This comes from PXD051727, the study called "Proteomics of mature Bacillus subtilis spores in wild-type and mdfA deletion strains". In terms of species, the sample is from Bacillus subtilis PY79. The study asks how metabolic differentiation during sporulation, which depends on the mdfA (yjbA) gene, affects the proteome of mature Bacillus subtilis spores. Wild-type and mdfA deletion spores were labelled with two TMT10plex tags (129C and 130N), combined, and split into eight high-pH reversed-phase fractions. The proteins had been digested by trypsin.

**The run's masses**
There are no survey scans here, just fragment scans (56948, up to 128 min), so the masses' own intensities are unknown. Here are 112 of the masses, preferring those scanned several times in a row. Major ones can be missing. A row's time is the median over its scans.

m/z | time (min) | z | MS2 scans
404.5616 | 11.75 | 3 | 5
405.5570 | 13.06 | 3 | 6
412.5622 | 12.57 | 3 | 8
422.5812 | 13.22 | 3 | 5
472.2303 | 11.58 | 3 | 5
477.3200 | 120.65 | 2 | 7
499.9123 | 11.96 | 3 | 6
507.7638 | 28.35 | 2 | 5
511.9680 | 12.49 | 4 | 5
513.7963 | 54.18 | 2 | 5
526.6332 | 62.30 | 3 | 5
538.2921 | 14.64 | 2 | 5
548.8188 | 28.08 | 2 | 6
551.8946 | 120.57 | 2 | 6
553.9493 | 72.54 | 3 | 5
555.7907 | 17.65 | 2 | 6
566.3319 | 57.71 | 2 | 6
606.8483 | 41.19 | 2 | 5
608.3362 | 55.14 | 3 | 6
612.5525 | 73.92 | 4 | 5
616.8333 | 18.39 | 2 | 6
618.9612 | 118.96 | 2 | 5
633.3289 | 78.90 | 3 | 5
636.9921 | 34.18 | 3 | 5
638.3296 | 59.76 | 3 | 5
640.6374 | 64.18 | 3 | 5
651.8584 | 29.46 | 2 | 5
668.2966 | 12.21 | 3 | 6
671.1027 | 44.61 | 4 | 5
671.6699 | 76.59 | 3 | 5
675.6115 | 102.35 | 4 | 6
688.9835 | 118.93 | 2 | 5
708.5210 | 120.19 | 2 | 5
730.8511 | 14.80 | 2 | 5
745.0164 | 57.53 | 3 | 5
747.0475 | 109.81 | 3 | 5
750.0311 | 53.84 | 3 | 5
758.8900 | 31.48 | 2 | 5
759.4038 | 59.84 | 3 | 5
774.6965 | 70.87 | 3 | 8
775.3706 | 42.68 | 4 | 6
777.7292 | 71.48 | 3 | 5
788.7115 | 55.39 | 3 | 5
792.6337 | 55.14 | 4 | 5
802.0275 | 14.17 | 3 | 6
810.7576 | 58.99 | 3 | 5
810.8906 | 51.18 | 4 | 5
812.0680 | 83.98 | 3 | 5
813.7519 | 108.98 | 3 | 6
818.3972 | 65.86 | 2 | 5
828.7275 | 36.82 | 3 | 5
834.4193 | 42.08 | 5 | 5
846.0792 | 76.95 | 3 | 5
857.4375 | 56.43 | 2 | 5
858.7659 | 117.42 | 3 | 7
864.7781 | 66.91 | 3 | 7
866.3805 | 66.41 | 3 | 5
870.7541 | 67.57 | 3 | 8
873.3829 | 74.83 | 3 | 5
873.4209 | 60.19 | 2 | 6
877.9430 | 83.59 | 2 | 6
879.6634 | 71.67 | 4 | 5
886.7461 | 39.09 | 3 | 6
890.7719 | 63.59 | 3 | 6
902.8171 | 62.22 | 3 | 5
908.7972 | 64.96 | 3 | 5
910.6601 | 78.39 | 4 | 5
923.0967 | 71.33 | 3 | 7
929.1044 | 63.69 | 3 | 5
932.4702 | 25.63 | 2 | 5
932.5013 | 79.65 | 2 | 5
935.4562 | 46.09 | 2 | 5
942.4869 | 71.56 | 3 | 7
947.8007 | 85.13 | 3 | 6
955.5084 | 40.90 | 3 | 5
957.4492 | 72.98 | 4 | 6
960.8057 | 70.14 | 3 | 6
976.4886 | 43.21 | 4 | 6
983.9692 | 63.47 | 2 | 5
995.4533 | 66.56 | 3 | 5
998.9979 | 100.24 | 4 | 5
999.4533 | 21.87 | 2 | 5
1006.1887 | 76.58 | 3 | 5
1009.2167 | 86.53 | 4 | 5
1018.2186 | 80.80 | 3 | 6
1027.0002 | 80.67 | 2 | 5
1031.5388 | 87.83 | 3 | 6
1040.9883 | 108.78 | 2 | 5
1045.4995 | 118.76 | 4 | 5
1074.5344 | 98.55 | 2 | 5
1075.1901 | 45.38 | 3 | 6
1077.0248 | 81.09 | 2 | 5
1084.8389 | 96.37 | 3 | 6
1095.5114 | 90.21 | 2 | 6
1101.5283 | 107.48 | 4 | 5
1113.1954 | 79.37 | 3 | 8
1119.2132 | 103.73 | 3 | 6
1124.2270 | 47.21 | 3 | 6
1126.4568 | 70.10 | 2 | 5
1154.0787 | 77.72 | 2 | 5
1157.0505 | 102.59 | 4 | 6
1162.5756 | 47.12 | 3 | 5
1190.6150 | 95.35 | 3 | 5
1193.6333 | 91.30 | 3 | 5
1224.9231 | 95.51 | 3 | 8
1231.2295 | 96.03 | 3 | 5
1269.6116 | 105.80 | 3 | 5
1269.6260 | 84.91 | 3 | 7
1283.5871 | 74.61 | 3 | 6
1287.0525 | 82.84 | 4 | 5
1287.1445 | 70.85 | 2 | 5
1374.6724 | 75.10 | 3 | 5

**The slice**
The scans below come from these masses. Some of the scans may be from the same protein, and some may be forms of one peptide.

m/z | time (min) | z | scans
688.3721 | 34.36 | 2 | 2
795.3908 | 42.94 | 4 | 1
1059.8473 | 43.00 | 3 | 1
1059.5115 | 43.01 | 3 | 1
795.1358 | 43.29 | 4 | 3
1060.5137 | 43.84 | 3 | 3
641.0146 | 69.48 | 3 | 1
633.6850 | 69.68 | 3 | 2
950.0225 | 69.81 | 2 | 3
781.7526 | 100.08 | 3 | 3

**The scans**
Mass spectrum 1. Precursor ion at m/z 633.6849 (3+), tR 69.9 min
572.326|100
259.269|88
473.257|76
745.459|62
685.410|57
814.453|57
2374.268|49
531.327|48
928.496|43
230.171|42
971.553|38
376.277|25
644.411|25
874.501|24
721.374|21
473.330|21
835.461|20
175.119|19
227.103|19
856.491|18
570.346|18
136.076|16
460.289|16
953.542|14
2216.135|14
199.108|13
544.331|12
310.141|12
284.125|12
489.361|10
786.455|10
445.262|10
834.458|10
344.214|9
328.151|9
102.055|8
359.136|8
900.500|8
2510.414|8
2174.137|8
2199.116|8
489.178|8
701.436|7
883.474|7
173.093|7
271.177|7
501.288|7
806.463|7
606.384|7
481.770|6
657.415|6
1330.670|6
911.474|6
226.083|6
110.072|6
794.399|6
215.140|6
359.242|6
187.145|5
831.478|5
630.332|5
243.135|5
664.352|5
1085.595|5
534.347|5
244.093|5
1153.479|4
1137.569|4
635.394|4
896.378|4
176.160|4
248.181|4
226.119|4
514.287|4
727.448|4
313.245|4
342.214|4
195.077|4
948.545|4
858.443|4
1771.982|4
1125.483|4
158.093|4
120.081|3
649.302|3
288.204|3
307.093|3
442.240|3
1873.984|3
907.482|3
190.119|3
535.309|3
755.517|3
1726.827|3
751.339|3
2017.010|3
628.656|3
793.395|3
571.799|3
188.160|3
Assignment: [TMT6plex]-NEVIENPETIATAIR
P(correct): 0.99
Fragment assignments: imm. E = 102.055; y1-NH3+ = 158.093; AT internal = 173.093; y1+ = 175.119; TI-CO internal = 187.145; PE-CO internal = 199.108; TI internal = 215.140; EN-H2O internal = 226.083; PE internal = 227.103; intact tag = 230.171; IE internal = 243.135; EN internal = 244.093; y2-NH3+ = 271.177; y2+ = 288.204; PET-H2O internal = 310.141; PET internal = 328.151; y3-NH3+ = 342.214; b1+ = 344.214; y3+ = 359.242; a2+ = 445.262; y4+ = 460.289; b2+ = 473.257; y5+ = 531.327; a3+ = 544.331; b3+ = 572.326; y6+ = 644.411; a4+ = 657.415; b4+ = 685.410; y7-H2O+ = 727.448; y7+ = 745.459; a5+ = 786.455; b5+ = 814.453; y8-H2O+ = 856.491; y8+ = 874.501; a6+ = 900.500; b6-NH3+ = 911.474; b6+ = 928.496; y9-H2O+ = 953.542; y9+ = 971.553; y10+ = 1085.595; b8-NH3+ = 1137.569

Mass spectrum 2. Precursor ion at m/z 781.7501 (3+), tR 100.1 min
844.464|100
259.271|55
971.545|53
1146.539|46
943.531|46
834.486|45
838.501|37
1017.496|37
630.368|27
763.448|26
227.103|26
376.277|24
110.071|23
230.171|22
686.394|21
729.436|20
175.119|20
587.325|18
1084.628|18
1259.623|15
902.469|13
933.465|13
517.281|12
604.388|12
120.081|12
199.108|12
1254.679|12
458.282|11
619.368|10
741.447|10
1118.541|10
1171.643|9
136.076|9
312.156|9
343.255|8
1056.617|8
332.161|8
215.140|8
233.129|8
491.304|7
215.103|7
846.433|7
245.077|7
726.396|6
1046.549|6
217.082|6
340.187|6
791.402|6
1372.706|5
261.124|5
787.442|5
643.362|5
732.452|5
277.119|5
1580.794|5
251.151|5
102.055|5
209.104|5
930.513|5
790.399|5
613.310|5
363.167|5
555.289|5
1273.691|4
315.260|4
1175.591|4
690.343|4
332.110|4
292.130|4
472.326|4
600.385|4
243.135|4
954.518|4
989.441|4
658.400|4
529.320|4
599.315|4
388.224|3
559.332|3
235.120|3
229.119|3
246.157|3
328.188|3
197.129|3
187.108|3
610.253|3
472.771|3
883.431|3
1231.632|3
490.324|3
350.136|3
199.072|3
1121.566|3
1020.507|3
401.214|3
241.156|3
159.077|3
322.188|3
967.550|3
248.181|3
Assignment: [TMT6plex]-IDEVTDDEILHAYQLIAR
P(correct): 0.99
Fragment assignments: imm. E = 102.055; imm. H = 110.071; imm. Y = 136.076; y1+ = 175.119; intact tag = 230.171; y2+ = 246.157; a1+ = 315.260; LHA internal = 322.188; TDD internal = 332.110; b1+ = 343.255; AYQ internal = 363.167; b2+ = 458.282; y4+ = 472.326; a3+ = 559.332; b3+ = 587.325; y5+ = 600.385; a4+ = 658.400; b4+ = 686.394; y6+ = 763.448; b5+ = 787.442; y7+ = 834.486; b6+ = 902.469; y8-NH3+ = 954.518; y8+ = 971.545; b7+ = 1017.496; y9+ = 1084.628; a8+ = 1118.541; b8+ = 1146.539; a9+ = 1231.632; b9+ = 1259.623; b10+ = 1372.706; b12+ = 1580.794
Apparently also in the isolation window: [TMT6plex]-TGEIVDVIDTIAS (2+), giving b3+ = 517.281; b4+ = 630.368; b5+ = 729.436; b6+ = 844.464; b7+ = 943.531; b8+ = 1056.617; b9+ = 1171.643

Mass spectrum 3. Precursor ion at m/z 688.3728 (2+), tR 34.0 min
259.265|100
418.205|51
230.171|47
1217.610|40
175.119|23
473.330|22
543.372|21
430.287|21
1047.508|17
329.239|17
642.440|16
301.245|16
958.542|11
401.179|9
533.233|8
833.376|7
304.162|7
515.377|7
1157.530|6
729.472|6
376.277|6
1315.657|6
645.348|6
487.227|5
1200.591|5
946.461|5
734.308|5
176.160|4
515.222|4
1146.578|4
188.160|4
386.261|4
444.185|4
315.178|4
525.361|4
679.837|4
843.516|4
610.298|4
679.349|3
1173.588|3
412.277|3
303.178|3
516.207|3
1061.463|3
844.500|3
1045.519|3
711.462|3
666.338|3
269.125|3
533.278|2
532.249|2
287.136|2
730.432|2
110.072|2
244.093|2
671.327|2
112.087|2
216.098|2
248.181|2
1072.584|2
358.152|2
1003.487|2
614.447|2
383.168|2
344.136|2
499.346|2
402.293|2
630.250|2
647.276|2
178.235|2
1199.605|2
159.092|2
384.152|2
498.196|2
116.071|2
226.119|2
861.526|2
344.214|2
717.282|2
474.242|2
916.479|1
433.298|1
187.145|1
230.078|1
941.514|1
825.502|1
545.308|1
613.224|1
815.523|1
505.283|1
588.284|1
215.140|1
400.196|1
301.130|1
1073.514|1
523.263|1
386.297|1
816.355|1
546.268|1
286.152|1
Assignment: [TMT6plex]-VTIVSNN[Deamidated]NER
P(correct): 0.99
Fragment assignments: imm. R-NH3 = 112.087; y1+ = 175.119; TI-CO internal = 187.145; TI internal = 215.140; NE-CO internal = 216.098; NN[Deamidated] internal = 230.078; intact tag = 230.171; NE internal = 244.093; y2-H2O+ = 286.152; y2-NH3+ = 287.136; a1+ = 301.245; y2+ = 304.162; b1+ = 329.239; y3-H2O+ = 400.196; y3-NH3+ = 401.179; a2+ = 402.293; b2-H2O+ = 412.277; y3+ = 418.205; b2+ = 430.287; y4-H2O+ = 515.222; a3+ = 515.377; y4-NH3+ = 516.207; b3-H2O+ = 525.361; y4+ = 533.233; b3+ = 543.372; a4+ = 614.447; y5-NH3+ = 630.250; b4+ = 642.440; y5+ = 647.276; b5-H2O+ = 711.462; y6-NH3+ = 717.282; b5+ = 729.472; y6+ = 734.308; a6+ = 815.523; y7-NH3+ = 816.355; b6-H2O+ = 825.502; y7+ = 833.376; b6+ = 843.516; b7-NH3+ = 941.514; y8+ = 946.461; b7+ = 958.542; y9+ = 1047.508; b8+ = 1072.584

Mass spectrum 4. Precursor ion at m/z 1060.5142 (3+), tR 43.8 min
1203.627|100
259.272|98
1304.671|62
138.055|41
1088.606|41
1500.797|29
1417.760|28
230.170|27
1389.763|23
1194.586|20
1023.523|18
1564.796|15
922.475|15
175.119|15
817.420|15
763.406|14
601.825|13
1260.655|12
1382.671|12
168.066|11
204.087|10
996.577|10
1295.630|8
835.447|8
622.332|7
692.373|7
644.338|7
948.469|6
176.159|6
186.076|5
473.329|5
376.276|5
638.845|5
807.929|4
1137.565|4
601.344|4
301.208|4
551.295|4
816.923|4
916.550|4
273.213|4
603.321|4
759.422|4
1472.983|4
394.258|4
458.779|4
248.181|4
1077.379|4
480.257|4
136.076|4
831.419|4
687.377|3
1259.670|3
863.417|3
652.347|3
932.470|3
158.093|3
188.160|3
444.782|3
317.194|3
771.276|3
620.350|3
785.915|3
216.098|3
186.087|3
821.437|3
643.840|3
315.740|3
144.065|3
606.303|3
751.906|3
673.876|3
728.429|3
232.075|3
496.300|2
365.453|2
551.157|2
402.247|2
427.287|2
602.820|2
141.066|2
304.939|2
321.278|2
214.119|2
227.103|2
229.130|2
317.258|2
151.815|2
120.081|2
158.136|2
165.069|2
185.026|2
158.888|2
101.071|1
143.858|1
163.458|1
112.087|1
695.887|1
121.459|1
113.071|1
Assignment: [TMT6plex]-AK[TMT6plex]EEGN[Deamidated]DTIM[Oxidation]C[Carbamidomethyl]ASTGNTSAAAAAYAAR at M+2
P(correct): 0.90
Fragment assignments: imm. R-NH3 = 112.087; imm. Y = 136.076; y1-NH3+ = 158.093; y1+ = 175.119; AAA internal = 214.119; NT internal = 216.098; y2-NH3+ = 229.130; intact tag = 230.170; C[Carbamidomethyl]A internal = 232.075; a1+ = 273.213; b1+ = 301.208; y3+ = 317.194; b3++ = 394.258; b4++ = 458.779; y4+ = 480.257; y5+ = 551.295; y6+ = 622.332; b8-H2O++ = 643.840; b8-H2O++ isotope = 644.338; y9+ = 835.447; b4+ = 916.550; y10+ = 922.475; y11+ = 1023.523; b6+ = 1088.606; y12+ = 1137.565; y13+ = 1194.586; b7+ = 1203.627; y14+ = 1295.630; b8+ = 1304.671; y15+ = 1382.671; a9+ = 1389.763; b9+ = 1417.760; b10-CH4SO+ = 1500.797; b10+ = 1564.796

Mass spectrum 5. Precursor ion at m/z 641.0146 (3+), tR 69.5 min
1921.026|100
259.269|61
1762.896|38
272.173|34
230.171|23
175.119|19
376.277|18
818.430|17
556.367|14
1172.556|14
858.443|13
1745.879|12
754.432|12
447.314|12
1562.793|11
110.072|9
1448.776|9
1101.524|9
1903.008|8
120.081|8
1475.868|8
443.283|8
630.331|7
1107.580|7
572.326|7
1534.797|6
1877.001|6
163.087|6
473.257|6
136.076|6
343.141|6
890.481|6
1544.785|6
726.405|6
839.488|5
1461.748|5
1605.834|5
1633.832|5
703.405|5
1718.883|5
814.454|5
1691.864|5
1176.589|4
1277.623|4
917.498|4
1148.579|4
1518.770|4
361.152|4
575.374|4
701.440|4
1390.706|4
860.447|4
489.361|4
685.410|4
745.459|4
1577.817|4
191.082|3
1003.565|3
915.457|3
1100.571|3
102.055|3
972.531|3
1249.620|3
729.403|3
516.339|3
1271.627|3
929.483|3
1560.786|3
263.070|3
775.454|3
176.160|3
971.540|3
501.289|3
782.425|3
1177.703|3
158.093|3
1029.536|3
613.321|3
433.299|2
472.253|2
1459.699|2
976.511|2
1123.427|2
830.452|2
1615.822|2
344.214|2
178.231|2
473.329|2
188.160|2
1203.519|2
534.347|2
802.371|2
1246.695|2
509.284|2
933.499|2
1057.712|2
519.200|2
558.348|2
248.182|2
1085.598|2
Relative to scan 1, this peptide measures about 21.99 Da heavier. Recurring here: that scan's b1+, b2+, b3+, b4+, b5+, y1+ and y7+. Shifted by that mass: scan 1's y10+ to 1107.580.
Assignment: [TMT6plex]-NEVIENPETIATAIR + a sodium ion in place of a proton (+21.982 Da) (site open)
P(correct): 0.90
Fragment assignments: imm. E = 102.055; y1-NH3+ = 158.093; y1+ = 175.119; intact tag = 230.171; b1+ = 344.214; b2+ = 473.257; b3+ = 572.326; b4+ = 685.410; y7+ = 745.459; b5+ = 814.454; y9-NH3+ = 976.511; y10+ = 1107.580; a9+ = 1249.620; b9+ = 1277.623; b10+ = 1390.706; y13+ = 1448.776; b11+ = 1461.748; a12+ = 1534.797; b12-H2O+ = 1544.785; y14-NH3+ = 1560.786; b12+ = 1562.793; y14+ = 1577.817; a13+ = 1605.834; b13-H2O+ = 1615.822; b13+ = 1633.832; prec+ = 1921.026

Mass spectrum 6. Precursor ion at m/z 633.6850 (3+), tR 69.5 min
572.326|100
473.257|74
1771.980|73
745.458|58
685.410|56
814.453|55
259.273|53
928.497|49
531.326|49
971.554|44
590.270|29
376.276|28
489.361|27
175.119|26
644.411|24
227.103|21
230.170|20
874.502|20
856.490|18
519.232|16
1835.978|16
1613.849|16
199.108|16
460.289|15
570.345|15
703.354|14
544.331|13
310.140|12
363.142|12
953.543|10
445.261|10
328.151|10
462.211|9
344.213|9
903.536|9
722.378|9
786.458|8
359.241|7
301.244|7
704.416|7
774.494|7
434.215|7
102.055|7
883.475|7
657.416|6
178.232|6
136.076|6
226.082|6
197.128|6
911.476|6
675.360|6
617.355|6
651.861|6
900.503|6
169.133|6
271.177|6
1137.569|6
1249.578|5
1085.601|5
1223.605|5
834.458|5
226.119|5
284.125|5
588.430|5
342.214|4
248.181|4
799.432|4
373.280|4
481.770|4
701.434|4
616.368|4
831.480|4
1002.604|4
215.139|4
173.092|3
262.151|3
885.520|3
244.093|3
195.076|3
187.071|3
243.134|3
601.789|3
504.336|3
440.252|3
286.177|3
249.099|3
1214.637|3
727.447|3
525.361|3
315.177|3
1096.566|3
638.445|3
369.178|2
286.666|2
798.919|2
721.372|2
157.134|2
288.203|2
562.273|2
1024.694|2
Same precursor as scan 1 and at about the same time. Shared peaks include that scan's y3+, y4+, y5+, y6+, y7+, y8+, y9+ and y10+.
Assignment: [TMT6plex]-NEVIENPETIATAIR
P(correct): 0.99
Fragment assignments: imm. E = 102.055; AT internal = 173.092; y1+ = 175.119; TI-H2O internal = 197.128; PE-CO internal = 199.108; TI internal = 215.139; EN-H2O internal = 226.082; PE internal = 227.103; intact tag = 230.170; IE internal = 243.134; EN internal = 244.093; y2-NH3+ = 271.177; TIA internal = 286.177; y2+ = 288.203; PET-H2O internal = 310.140; PET internal = 328.151; y3-NH3+ = 342.214; b1+ = 344.213; y3+ = 359.241; a2+ = 445.261; y4+ = 460.289; b2+ = 473.257; y5+ = 531.326; a3+ = 544.331; b3+ = 572.326; y6+ = 644.411; a4+ = 657.416; b4+ = 685.410; y7-H2O+ = 727.447; y7+ = 745.458; a5+ = 786.458; b5+ = 814.453; y8-H2O+ = 856.490; y8+ = 874.502; a6+ = 900.503; b6-NH3+ = 911.476; b6+ = 928.497; y9-H2O+ = 953.543; y9+ = 971.554; y10+ = 1085.601; b8-NH3+ = 1137.569; y11+ = 1214.637

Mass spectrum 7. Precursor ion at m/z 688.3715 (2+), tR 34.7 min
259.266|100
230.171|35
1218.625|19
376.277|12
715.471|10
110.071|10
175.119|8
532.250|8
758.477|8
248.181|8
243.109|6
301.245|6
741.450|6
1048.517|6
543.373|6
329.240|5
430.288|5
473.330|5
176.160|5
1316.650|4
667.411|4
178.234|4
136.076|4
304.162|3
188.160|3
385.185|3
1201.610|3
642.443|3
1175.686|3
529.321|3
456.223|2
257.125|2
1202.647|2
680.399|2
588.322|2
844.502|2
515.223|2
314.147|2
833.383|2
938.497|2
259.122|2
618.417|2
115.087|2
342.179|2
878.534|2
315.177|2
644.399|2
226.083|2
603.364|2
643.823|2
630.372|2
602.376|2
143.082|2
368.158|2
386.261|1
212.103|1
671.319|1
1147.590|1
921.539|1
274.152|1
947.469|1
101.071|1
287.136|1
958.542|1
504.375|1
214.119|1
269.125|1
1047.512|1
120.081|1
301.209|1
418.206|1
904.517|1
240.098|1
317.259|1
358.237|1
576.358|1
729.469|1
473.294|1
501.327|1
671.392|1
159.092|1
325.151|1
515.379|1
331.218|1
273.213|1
Same precursor as scan 3. A modification may sit on another residue here, which would move the fragments between the two sites. The peaks in common include that scan's b4+, b5+, b7+, y1+, y2+, y3+, y7+ and y9+.
Assignment: [TMT6plex]-VTIVSN[Deamidated]NNER
P(correct): 0.99
Fragment assignments: y1+ = 175.119; intact tag = 230.171; y2-NH3+ = 287.136; a1+ = 301.245; y2+ = 304.162; b1+ = 329.240; y3+ = 418.206; b2+ = 430.288; y4-NH3+ = 515.223; a3+ = 515.379; y4+ = 532.250; b3+ = 543.373; b4+ = 642.443; b5+ = 729.469; y7+ = 833.383; b6+ = 844.502; b7+ = 958.542; y9+ = 1047.512

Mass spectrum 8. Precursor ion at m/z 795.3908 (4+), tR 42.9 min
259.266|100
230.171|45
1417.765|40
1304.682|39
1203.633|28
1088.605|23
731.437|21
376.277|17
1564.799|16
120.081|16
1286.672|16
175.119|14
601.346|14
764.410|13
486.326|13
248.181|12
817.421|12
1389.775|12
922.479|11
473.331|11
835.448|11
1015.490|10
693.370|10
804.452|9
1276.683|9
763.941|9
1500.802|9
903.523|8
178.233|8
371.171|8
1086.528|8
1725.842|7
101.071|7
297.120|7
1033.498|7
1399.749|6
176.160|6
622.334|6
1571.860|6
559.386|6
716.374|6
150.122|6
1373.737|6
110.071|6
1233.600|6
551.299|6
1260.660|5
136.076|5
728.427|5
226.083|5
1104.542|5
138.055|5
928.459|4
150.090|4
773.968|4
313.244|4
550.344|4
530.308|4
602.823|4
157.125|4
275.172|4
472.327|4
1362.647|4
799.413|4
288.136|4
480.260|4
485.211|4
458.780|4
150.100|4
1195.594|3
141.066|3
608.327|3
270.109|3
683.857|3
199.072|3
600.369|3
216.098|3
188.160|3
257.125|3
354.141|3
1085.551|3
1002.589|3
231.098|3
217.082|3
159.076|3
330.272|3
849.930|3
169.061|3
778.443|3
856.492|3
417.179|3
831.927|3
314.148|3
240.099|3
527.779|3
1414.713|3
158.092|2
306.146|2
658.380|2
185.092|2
Assignment: [TMT6plex]-AK[TMT6plex]EEGN[Deamidated]DTIM[Oxidation]C[Carbamidomethyl]ASTGNTSAAAAAYAAR at M+1
P(correct): 0.90
Fragment assignments: imm. Y = 136.076; y1-NH3+ = 158.092; y1+ = 175.119; intact tag = 230.171; AAY internal = 306.146; b4++ = 458.780; y4+ = 480.260; y5+ = 551.299; y6+ = 622.334; y7+ = 693.370; y8+ = 764.410; y9+ = 835.448; y10+ = 922.479; b6+ = 1088.605; b7+ = 1203.633; a8+ = 1276.683; b8-H2O+ = 1286.672; b8+ = 1304.682; a9+ = 1389.775; b9-H2O+ = 1399.749; b9+ = 1417.765; b10-CH4SO+ = 1500.802; b10+ = 1564.799

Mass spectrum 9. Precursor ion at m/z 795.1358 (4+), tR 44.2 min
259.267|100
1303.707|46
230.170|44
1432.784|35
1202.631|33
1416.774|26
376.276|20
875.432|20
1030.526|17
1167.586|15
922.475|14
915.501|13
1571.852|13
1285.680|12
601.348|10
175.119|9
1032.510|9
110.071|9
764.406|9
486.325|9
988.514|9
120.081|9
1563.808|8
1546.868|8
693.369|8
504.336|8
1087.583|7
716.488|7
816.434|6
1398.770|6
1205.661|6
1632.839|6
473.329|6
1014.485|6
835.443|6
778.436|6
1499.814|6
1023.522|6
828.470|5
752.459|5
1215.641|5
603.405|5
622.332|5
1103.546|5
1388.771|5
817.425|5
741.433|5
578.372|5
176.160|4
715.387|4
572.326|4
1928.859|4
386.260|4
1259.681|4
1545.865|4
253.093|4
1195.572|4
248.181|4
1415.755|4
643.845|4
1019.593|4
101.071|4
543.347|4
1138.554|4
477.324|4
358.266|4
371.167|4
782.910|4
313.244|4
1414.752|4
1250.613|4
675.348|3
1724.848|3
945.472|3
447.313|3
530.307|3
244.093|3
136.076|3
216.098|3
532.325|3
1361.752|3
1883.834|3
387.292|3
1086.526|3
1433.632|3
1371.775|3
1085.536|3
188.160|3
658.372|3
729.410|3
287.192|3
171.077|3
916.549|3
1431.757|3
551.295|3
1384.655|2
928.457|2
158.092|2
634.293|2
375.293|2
Assignment: [TMT6plex]-AK[TMT6plex]EEGNDTIM[Oxidation]C[Carbamidomethyl]ASTGN[Deamidated]TSAAAAAYAAR
P(correct): 0.90
Fragment assignments: imm. Y = 136.076; y1-NH3+ = 158.092; y1+ = 175.119; intact tag = 230.170; y5+ = 551.295; y6+ = 622.332; y7+ = 693.369; y8+ = 764.406; y9+ = 835.443; b4+ = 916.549; y10+ = 922.475; y11+ = 1023.522; y12+ = 1138.554; y13+ = 1195.572; b8-H2O+ = 1285.680; a9+ = 1388.771; b9-H2O+ = 1398.770; b9+ = 1416.774; b10-CH4SO+ = 1499.814; b10+ = 1563.808

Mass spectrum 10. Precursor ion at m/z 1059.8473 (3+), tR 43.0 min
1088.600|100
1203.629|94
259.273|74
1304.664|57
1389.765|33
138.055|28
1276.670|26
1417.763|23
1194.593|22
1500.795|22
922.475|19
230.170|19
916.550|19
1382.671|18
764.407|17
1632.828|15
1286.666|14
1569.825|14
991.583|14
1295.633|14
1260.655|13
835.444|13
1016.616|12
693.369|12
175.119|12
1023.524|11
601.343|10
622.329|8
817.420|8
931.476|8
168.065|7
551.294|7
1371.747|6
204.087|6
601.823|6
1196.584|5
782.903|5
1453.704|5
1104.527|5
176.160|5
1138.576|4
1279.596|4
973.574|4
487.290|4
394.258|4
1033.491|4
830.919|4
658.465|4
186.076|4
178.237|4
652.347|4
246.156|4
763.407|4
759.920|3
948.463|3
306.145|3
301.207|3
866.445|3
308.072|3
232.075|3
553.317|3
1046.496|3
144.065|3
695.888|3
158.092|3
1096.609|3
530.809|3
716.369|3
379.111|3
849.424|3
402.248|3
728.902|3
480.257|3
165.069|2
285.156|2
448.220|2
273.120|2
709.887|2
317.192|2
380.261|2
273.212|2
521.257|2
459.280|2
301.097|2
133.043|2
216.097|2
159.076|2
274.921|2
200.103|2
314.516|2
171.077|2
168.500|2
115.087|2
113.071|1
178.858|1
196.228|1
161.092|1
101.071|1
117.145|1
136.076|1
The same neutral mass as scan 9, in a different charge state. A modification may sit on another residue here, which would move the fragments between the two sites. Recurring here: that scan's y1+, y5+, y6+, y7+, y8+, y9+, y10+ and y11+.
Assignment: [TMT6plex]-AK[TMT6plex]EEGN[Deamidated]DTIM[Oxidation]C[Carbamidomethyl]ASTGNTSAAAAAYAAR
P(correct): 0.99
Fragment assignments: imm. C(cam) = 133.043; imm. Y = 136.076; y1-NH3+ = 158.092; AS internal = 159.076; y1+ = 175.119; NT internal = 216.097; intact tag = 230.170; C[Carbamidomethyl]A internal = 232.075; y2+ = 246.156; TGN internal = 273.120; a1+ = 273.212; AAAA internal = 285.156; b1+ = 301.207; AAY internal = 306.145; M[Oxidation]C[Carbamidomethyl] internal = 308.072; y3+ = 317.192; M[Oxidation]C[Carbamidomethyl]A internal = 379.111; b3++ = 394.258; y4+ = 480.257; b5++ = 487.290; y5+ = 551.294; y6+ = 622.329; b2+ = 658.465; y7+ = 693.369; y8+ = 764.407; b10++ = 782.903; y9+ = 835.444; b4+ = 916.550; y10+ = 922.475; b5+ = 973.574; y11+ = 1023.524; b6+ = 1088.600; y13+ = 1194.593; b7+ = 1203.629; b8-H2O+ = 1286.666; y14+ = 1295.633; b8+ = 1304.664; y15+ = 1382.671; a9+ = 1389.765; b9+ = 1417.763; y16+ = 1453.704; b10-CH4SO+ = 1500.795

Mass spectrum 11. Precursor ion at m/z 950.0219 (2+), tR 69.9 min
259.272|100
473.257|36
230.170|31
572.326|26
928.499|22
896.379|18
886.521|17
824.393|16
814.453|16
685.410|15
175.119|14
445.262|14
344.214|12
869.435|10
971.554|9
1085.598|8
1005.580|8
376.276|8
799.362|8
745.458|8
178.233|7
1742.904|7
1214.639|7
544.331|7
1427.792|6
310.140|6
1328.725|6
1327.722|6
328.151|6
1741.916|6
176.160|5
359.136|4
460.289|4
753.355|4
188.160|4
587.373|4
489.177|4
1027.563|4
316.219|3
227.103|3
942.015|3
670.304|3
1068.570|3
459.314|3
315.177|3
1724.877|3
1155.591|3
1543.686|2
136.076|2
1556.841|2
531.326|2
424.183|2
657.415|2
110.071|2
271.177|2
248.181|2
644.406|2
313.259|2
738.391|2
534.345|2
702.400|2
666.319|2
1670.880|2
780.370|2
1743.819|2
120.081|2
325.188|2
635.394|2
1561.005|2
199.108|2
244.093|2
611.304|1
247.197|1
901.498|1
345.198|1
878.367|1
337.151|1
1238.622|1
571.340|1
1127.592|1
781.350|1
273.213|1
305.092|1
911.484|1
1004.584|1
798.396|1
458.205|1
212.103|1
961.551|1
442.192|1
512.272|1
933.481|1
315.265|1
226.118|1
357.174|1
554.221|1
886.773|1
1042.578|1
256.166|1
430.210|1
Same neutral mass as scan 1, in a different charge state and at about the same time. Shared peaks include scan 1's b6+, y1+, y4+, y5+, y6+, y7+, y9+ and y10+.
Assignment: [TMT6plex]-NEVIENPETIATAIR
P(correct): 0.99
Fragment assignments: y1+ = 175.119; intact tag = 230.170; y2-NH3+ = 271.177; PET-H2O internal = 310.140; a1+ = 316.219; PET internal = 328.151; b1+ = 344.214; NPET internal = 442.192; a2+ = 445.262; y4+ = 460.289; b2+ = 473.257; PETIA internal = 512.272; y5+ = 531.326; a3+ = 544.331; b3+ = 572.326; y6+ = 644.406; a4+ = 657.415; b4+ = 685.410; y7+ = 745.458; b5+ = 814.453; b6+ = 928.499; y9+ = 971.554; y10-NH3+ = 1068.570; y10+ = 1085.598; y11+ = 1214.639; b9-NH3+ = 1238.622; y12+ = 1327.722; y12+ isotope = 1328.725

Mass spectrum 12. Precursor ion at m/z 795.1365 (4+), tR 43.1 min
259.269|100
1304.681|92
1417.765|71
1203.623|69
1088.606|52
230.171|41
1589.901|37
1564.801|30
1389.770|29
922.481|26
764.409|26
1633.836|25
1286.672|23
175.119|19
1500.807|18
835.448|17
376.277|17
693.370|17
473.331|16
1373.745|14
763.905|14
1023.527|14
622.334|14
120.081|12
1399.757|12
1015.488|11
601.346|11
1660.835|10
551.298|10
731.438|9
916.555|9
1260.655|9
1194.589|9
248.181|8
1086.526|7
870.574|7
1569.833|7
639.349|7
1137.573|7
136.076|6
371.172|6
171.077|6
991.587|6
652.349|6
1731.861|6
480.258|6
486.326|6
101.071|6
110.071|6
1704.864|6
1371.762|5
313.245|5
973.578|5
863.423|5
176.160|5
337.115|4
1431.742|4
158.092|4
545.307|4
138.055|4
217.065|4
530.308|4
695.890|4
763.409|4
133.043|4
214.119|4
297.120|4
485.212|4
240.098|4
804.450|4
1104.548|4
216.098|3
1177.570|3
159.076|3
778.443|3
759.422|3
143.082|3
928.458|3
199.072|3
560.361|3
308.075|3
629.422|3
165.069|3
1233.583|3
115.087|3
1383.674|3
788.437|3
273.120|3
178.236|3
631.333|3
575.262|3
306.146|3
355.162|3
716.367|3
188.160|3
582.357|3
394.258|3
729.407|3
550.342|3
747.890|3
The same precursor as scan 9. A modification may sit on another residue here, which would move the fragments between the two sites. Recurring here: that scan's y1+, y5+, y6+, y7+, y8+, y9+, y10+ and y11+.
Assignment: [TMT6plex]-AK[TMT6plex]EEGN[Deamidated]DTIM[Oxidation]C[Carbamidomethyl]ASTGNTSAAAAAYAAR
P(correct): 0.98
Fragment assignments: AA-CO internal = 115.087; imm. C(cam) = 133.043; imm. Y = 136.076; AA internal = 143.082; y1-NH3+ = 158.092; AS internal = 159.076; y1+ = 175.119; AAA internal = 214.119; NT internal = 216.098; intact tag = 230.171; TGN internal = 273.120; AAY internal = 306.146; M[Oxidation]C[Carbamidomethyl] internal = 308.075; b3++ = 394.258; y4+ = 480.258; y5+ = 551.298; y6+ = 622.334; y7+ = 693.370; y8+ = 764.409; y9+ = 835.448; b4+ = 916.555; y10+ = 922.481; b5+ = 973.578; y11+ = 1023.527; b6+ = 1088.606; y12+ = 1137.573; y13-NH3+ = 1177.570; y13+ = 1194.589; b7+ = 1203.623; b8-H2O+ = 1286.672; b8+ = 1304.681; a9+ = 1389.770; b9-H2O+ = 1399.757; b9+ = 1417.765; b10-CH4SO+ = 1500.807; b10+ = 1564.801; b11-CH4SO+ = 1660.835; b12-CH4SO+ = 1731.861

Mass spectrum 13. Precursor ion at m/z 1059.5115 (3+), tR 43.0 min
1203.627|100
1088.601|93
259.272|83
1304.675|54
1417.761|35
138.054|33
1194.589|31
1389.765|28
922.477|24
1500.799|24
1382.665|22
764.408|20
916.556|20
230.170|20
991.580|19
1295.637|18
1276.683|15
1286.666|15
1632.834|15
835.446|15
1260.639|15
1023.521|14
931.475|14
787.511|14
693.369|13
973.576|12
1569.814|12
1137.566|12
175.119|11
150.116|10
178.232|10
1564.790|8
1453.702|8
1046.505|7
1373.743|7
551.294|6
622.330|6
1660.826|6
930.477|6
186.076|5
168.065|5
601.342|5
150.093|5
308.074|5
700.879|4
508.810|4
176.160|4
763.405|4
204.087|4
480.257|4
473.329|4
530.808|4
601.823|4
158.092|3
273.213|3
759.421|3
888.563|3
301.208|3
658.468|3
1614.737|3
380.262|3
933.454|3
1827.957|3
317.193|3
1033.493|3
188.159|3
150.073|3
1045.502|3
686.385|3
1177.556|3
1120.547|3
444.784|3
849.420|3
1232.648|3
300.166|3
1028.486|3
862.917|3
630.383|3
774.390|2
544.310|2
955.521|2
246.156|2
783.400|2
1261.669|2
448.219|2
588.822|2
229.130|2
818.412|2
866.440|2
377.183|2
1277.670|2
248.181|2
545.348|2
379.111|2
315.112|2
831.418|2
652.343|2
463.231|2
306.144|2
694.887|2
Relative to scan 9, this peptide measures about 1.00 Da lighter. Recurring here: that scan's y1+, y5+, y6+, y7+, y8+, y9+, y10+ and y11+. Shifted by that mass: scan 9's y12+ to 1137.566, y13+ to 1194.589.
Assignment: [TMT6plex]-AK[TMT6plex]EEGNDTIM[Oxidation]C[Carbamidomethyl]ASTGNTSAAAAAYAAR
P(correct): 0.90
Fragment assignments: y1-NH3+ = 158.092; y1+ = 175.119; y2-NH3+ = 229.130; intact tag = 230.170; y2+ = 246.156; a1+ = 273.213; y3-NH3+ = 300.166; b1+ = 301.208; AAY internal = 306.144; y3+ = 317.193; AAAY internal = 377.183; M[Oxidation]C[Carbamidomethyl]A internal = 379.111; y4-NH3+ = 463.231; y4+ = 480.257; b6++ = 544.310; y5+ = 551.294; b7++ = 601.823; y6+ = 622.330; b8++ = 652.343; b2+ = 658.468; y7+ = 693.369; y8+ = 764.408; b3+ = 787.511; y9-NH3+ = 818.412; y9+ = 835.446; a4+ = 888.563; b4+ = 916.556; y10+ = 922.477; b5+ = 973.576; y11+ = 1023.521; y12-NH3+ = 1120.547; y12+ = 1137.566; y13-NH3+ = 1177.556; y13+ = 1194.589; b8-NH3+ = 1286.666; y14+ = 1295.637; y15+ = 1382.665; y16+ = 1453.702

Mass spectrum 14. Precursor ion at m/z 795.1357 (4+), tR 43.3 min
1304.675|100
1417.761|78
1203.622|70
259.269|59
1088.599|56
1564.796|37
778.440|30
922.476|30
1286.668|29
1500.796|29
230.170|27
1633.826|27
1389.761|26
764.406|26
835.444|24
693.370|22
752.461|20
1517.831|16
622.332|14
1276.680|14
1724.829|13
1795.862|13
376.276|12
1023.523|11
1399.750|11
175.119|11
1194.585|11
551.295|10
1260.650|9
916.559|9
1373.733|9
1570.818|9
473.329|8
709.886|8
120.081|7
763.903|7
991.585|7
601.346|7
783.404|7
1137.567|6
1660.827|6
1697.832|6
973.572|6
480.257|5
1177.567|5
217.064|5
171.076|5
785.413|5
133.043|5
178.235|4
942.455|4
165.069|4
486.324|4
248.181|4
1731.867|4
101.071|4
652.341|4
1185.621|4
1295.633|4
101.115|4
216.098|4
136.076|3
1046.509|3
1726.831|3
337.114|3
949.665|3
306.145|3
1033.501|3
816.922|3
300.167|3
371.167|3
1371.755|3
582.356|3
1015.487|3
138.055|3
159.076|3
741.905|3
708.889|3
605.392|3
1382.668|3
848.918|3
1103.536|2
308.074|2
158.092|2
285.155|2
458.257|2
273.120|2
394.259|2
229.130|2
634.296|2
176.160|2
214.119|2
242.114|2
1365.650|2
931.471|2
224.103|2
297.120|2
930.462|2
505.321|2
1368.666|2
Same precursor as scan 9. A modification may sit on another residue here, which would move the fragments between the two sites. The peaks in common include that scan's y1+, y5+, y6+, y7+, y8+, y9+, y10+ and y11+.
Assignment: [TMT6plex]-AK[TMT6plex]EEGN[Deamidated]DTIM[Oxidation]C[Carbamidomethyl]ASTGNTSAAAAAYAAR
P(correct): 0.98
Fragment assignments: imm. C(cam) = 133.043; imm. Y = 136.076; y1-NH3+ = 158.092; AS internal = 159.076; y1+ = 175.119; AAA internal = 214.119; NT internal = 216.098; y2-NH3+ = 229.130; intact tag = 230.170; TGN internal = 273.120; AAAA internal = 285.155; y3-NH3+ = 300.167; AAY internal = 306.145; M[Oxidation]C[Carbamidomethyl] internal = 308.074; b3++ = 394.259; y4+ = 480.257; y5+ = 551.295; y6+ = 622.332; y7+ = 693.370; y8+ = 764.406; y9+ = 835.444; b4+ = 916.559; y10+ = 922.476; b5+ = 973.572; y11+ = 1023.523; b6+ = 1088.599; y12+ = 1137.567; y13-NH3+ = 1177.567; b7-H2O+ = 1185.621; y13+ = 1194.585; b7+ = 1203.622; a8+ = 1276.680; b8-H2O+ = 1286.668; y14+ = 1295.633; b8+ = 1304.675; y15-NH3+ = 1365.650; y15+ = 1382.668; a9+ = 1389.761; b9-H2O+ = 1399.750; b9+ = 1417.761; b10-CH4SO+ = 1500.796; b10+ = 1564.796; b11-CH4SO+ = 1660.827; b11+ = 1724.829; b12-CH4SO+ = 1731.867; b12+ = 1795.862

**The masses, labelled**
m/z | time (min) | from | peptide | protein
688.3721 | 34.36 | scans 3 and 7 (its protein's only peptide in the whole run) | [TMT6plex]-VTIVSNN[Deamidated]NER | yqeG (rests on one peptide)
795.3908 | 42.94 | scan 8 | [TMT6plex]-AK[TMT6plex]EEGN[Deamidated]DTIM[Oxidation]C[Carbamidomethyl]ASTGNTSAAAAAYAAR at M+1 | thrC
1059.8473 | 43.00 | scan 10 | [TMT6plex]-AK[TMT6plex]EEGN[Deamidated]DTIM[Oxidation]C[Carbamidomethyl]ASTGNTSAAAAAYAAR | thrC
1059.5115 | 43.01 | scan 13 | [TMT6plex]-AK[TMT6plex]EEGNDTIM[Oxidation]C[Carbamidomethyl]ASTGNTSAAAAAYAAR | thrC
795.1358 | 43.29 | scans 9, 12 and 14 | [TMT6plex]-AK[TMT6plex]EEGN[Deamidated]DTIM[Oxidation]C[Carbamidomethyl]ASTGNTSAAAAAYAAR | thrC
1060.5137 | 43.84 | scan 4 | [TMT6plex]-AK[TMT6plex]EEGN[Deamidated]DTIM[Oxidation]C[Carbamidomethyl]ASTGNTSAAAAAYAAR at M+2 | thrC
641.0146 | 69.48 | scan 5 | [TMT6plex]-NEVIENPETIATAIR with a sodium ion in place of a proton (+21.982 Da); the site is not settled | thrC
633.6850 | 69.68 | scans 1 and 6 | [TMT6plex]-NEVIENPETIATAIR | thrC
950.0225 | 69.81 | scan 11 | [TMT6plex]-NEVIENPETIATAIR | thrC
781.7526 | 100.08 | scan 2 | [TMT6plex]-IDEVTDDEILHAYQLIAR | thrC

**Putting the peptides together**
- Scans 1, 2, 4, 5, 6, 8, 9, 10, 11, 12, 13 and 14: 3 peptides of Threonine synthase (thrC, P04990). These scans cover residues 70-96, 225-239 and 260-277 of its 352 residues.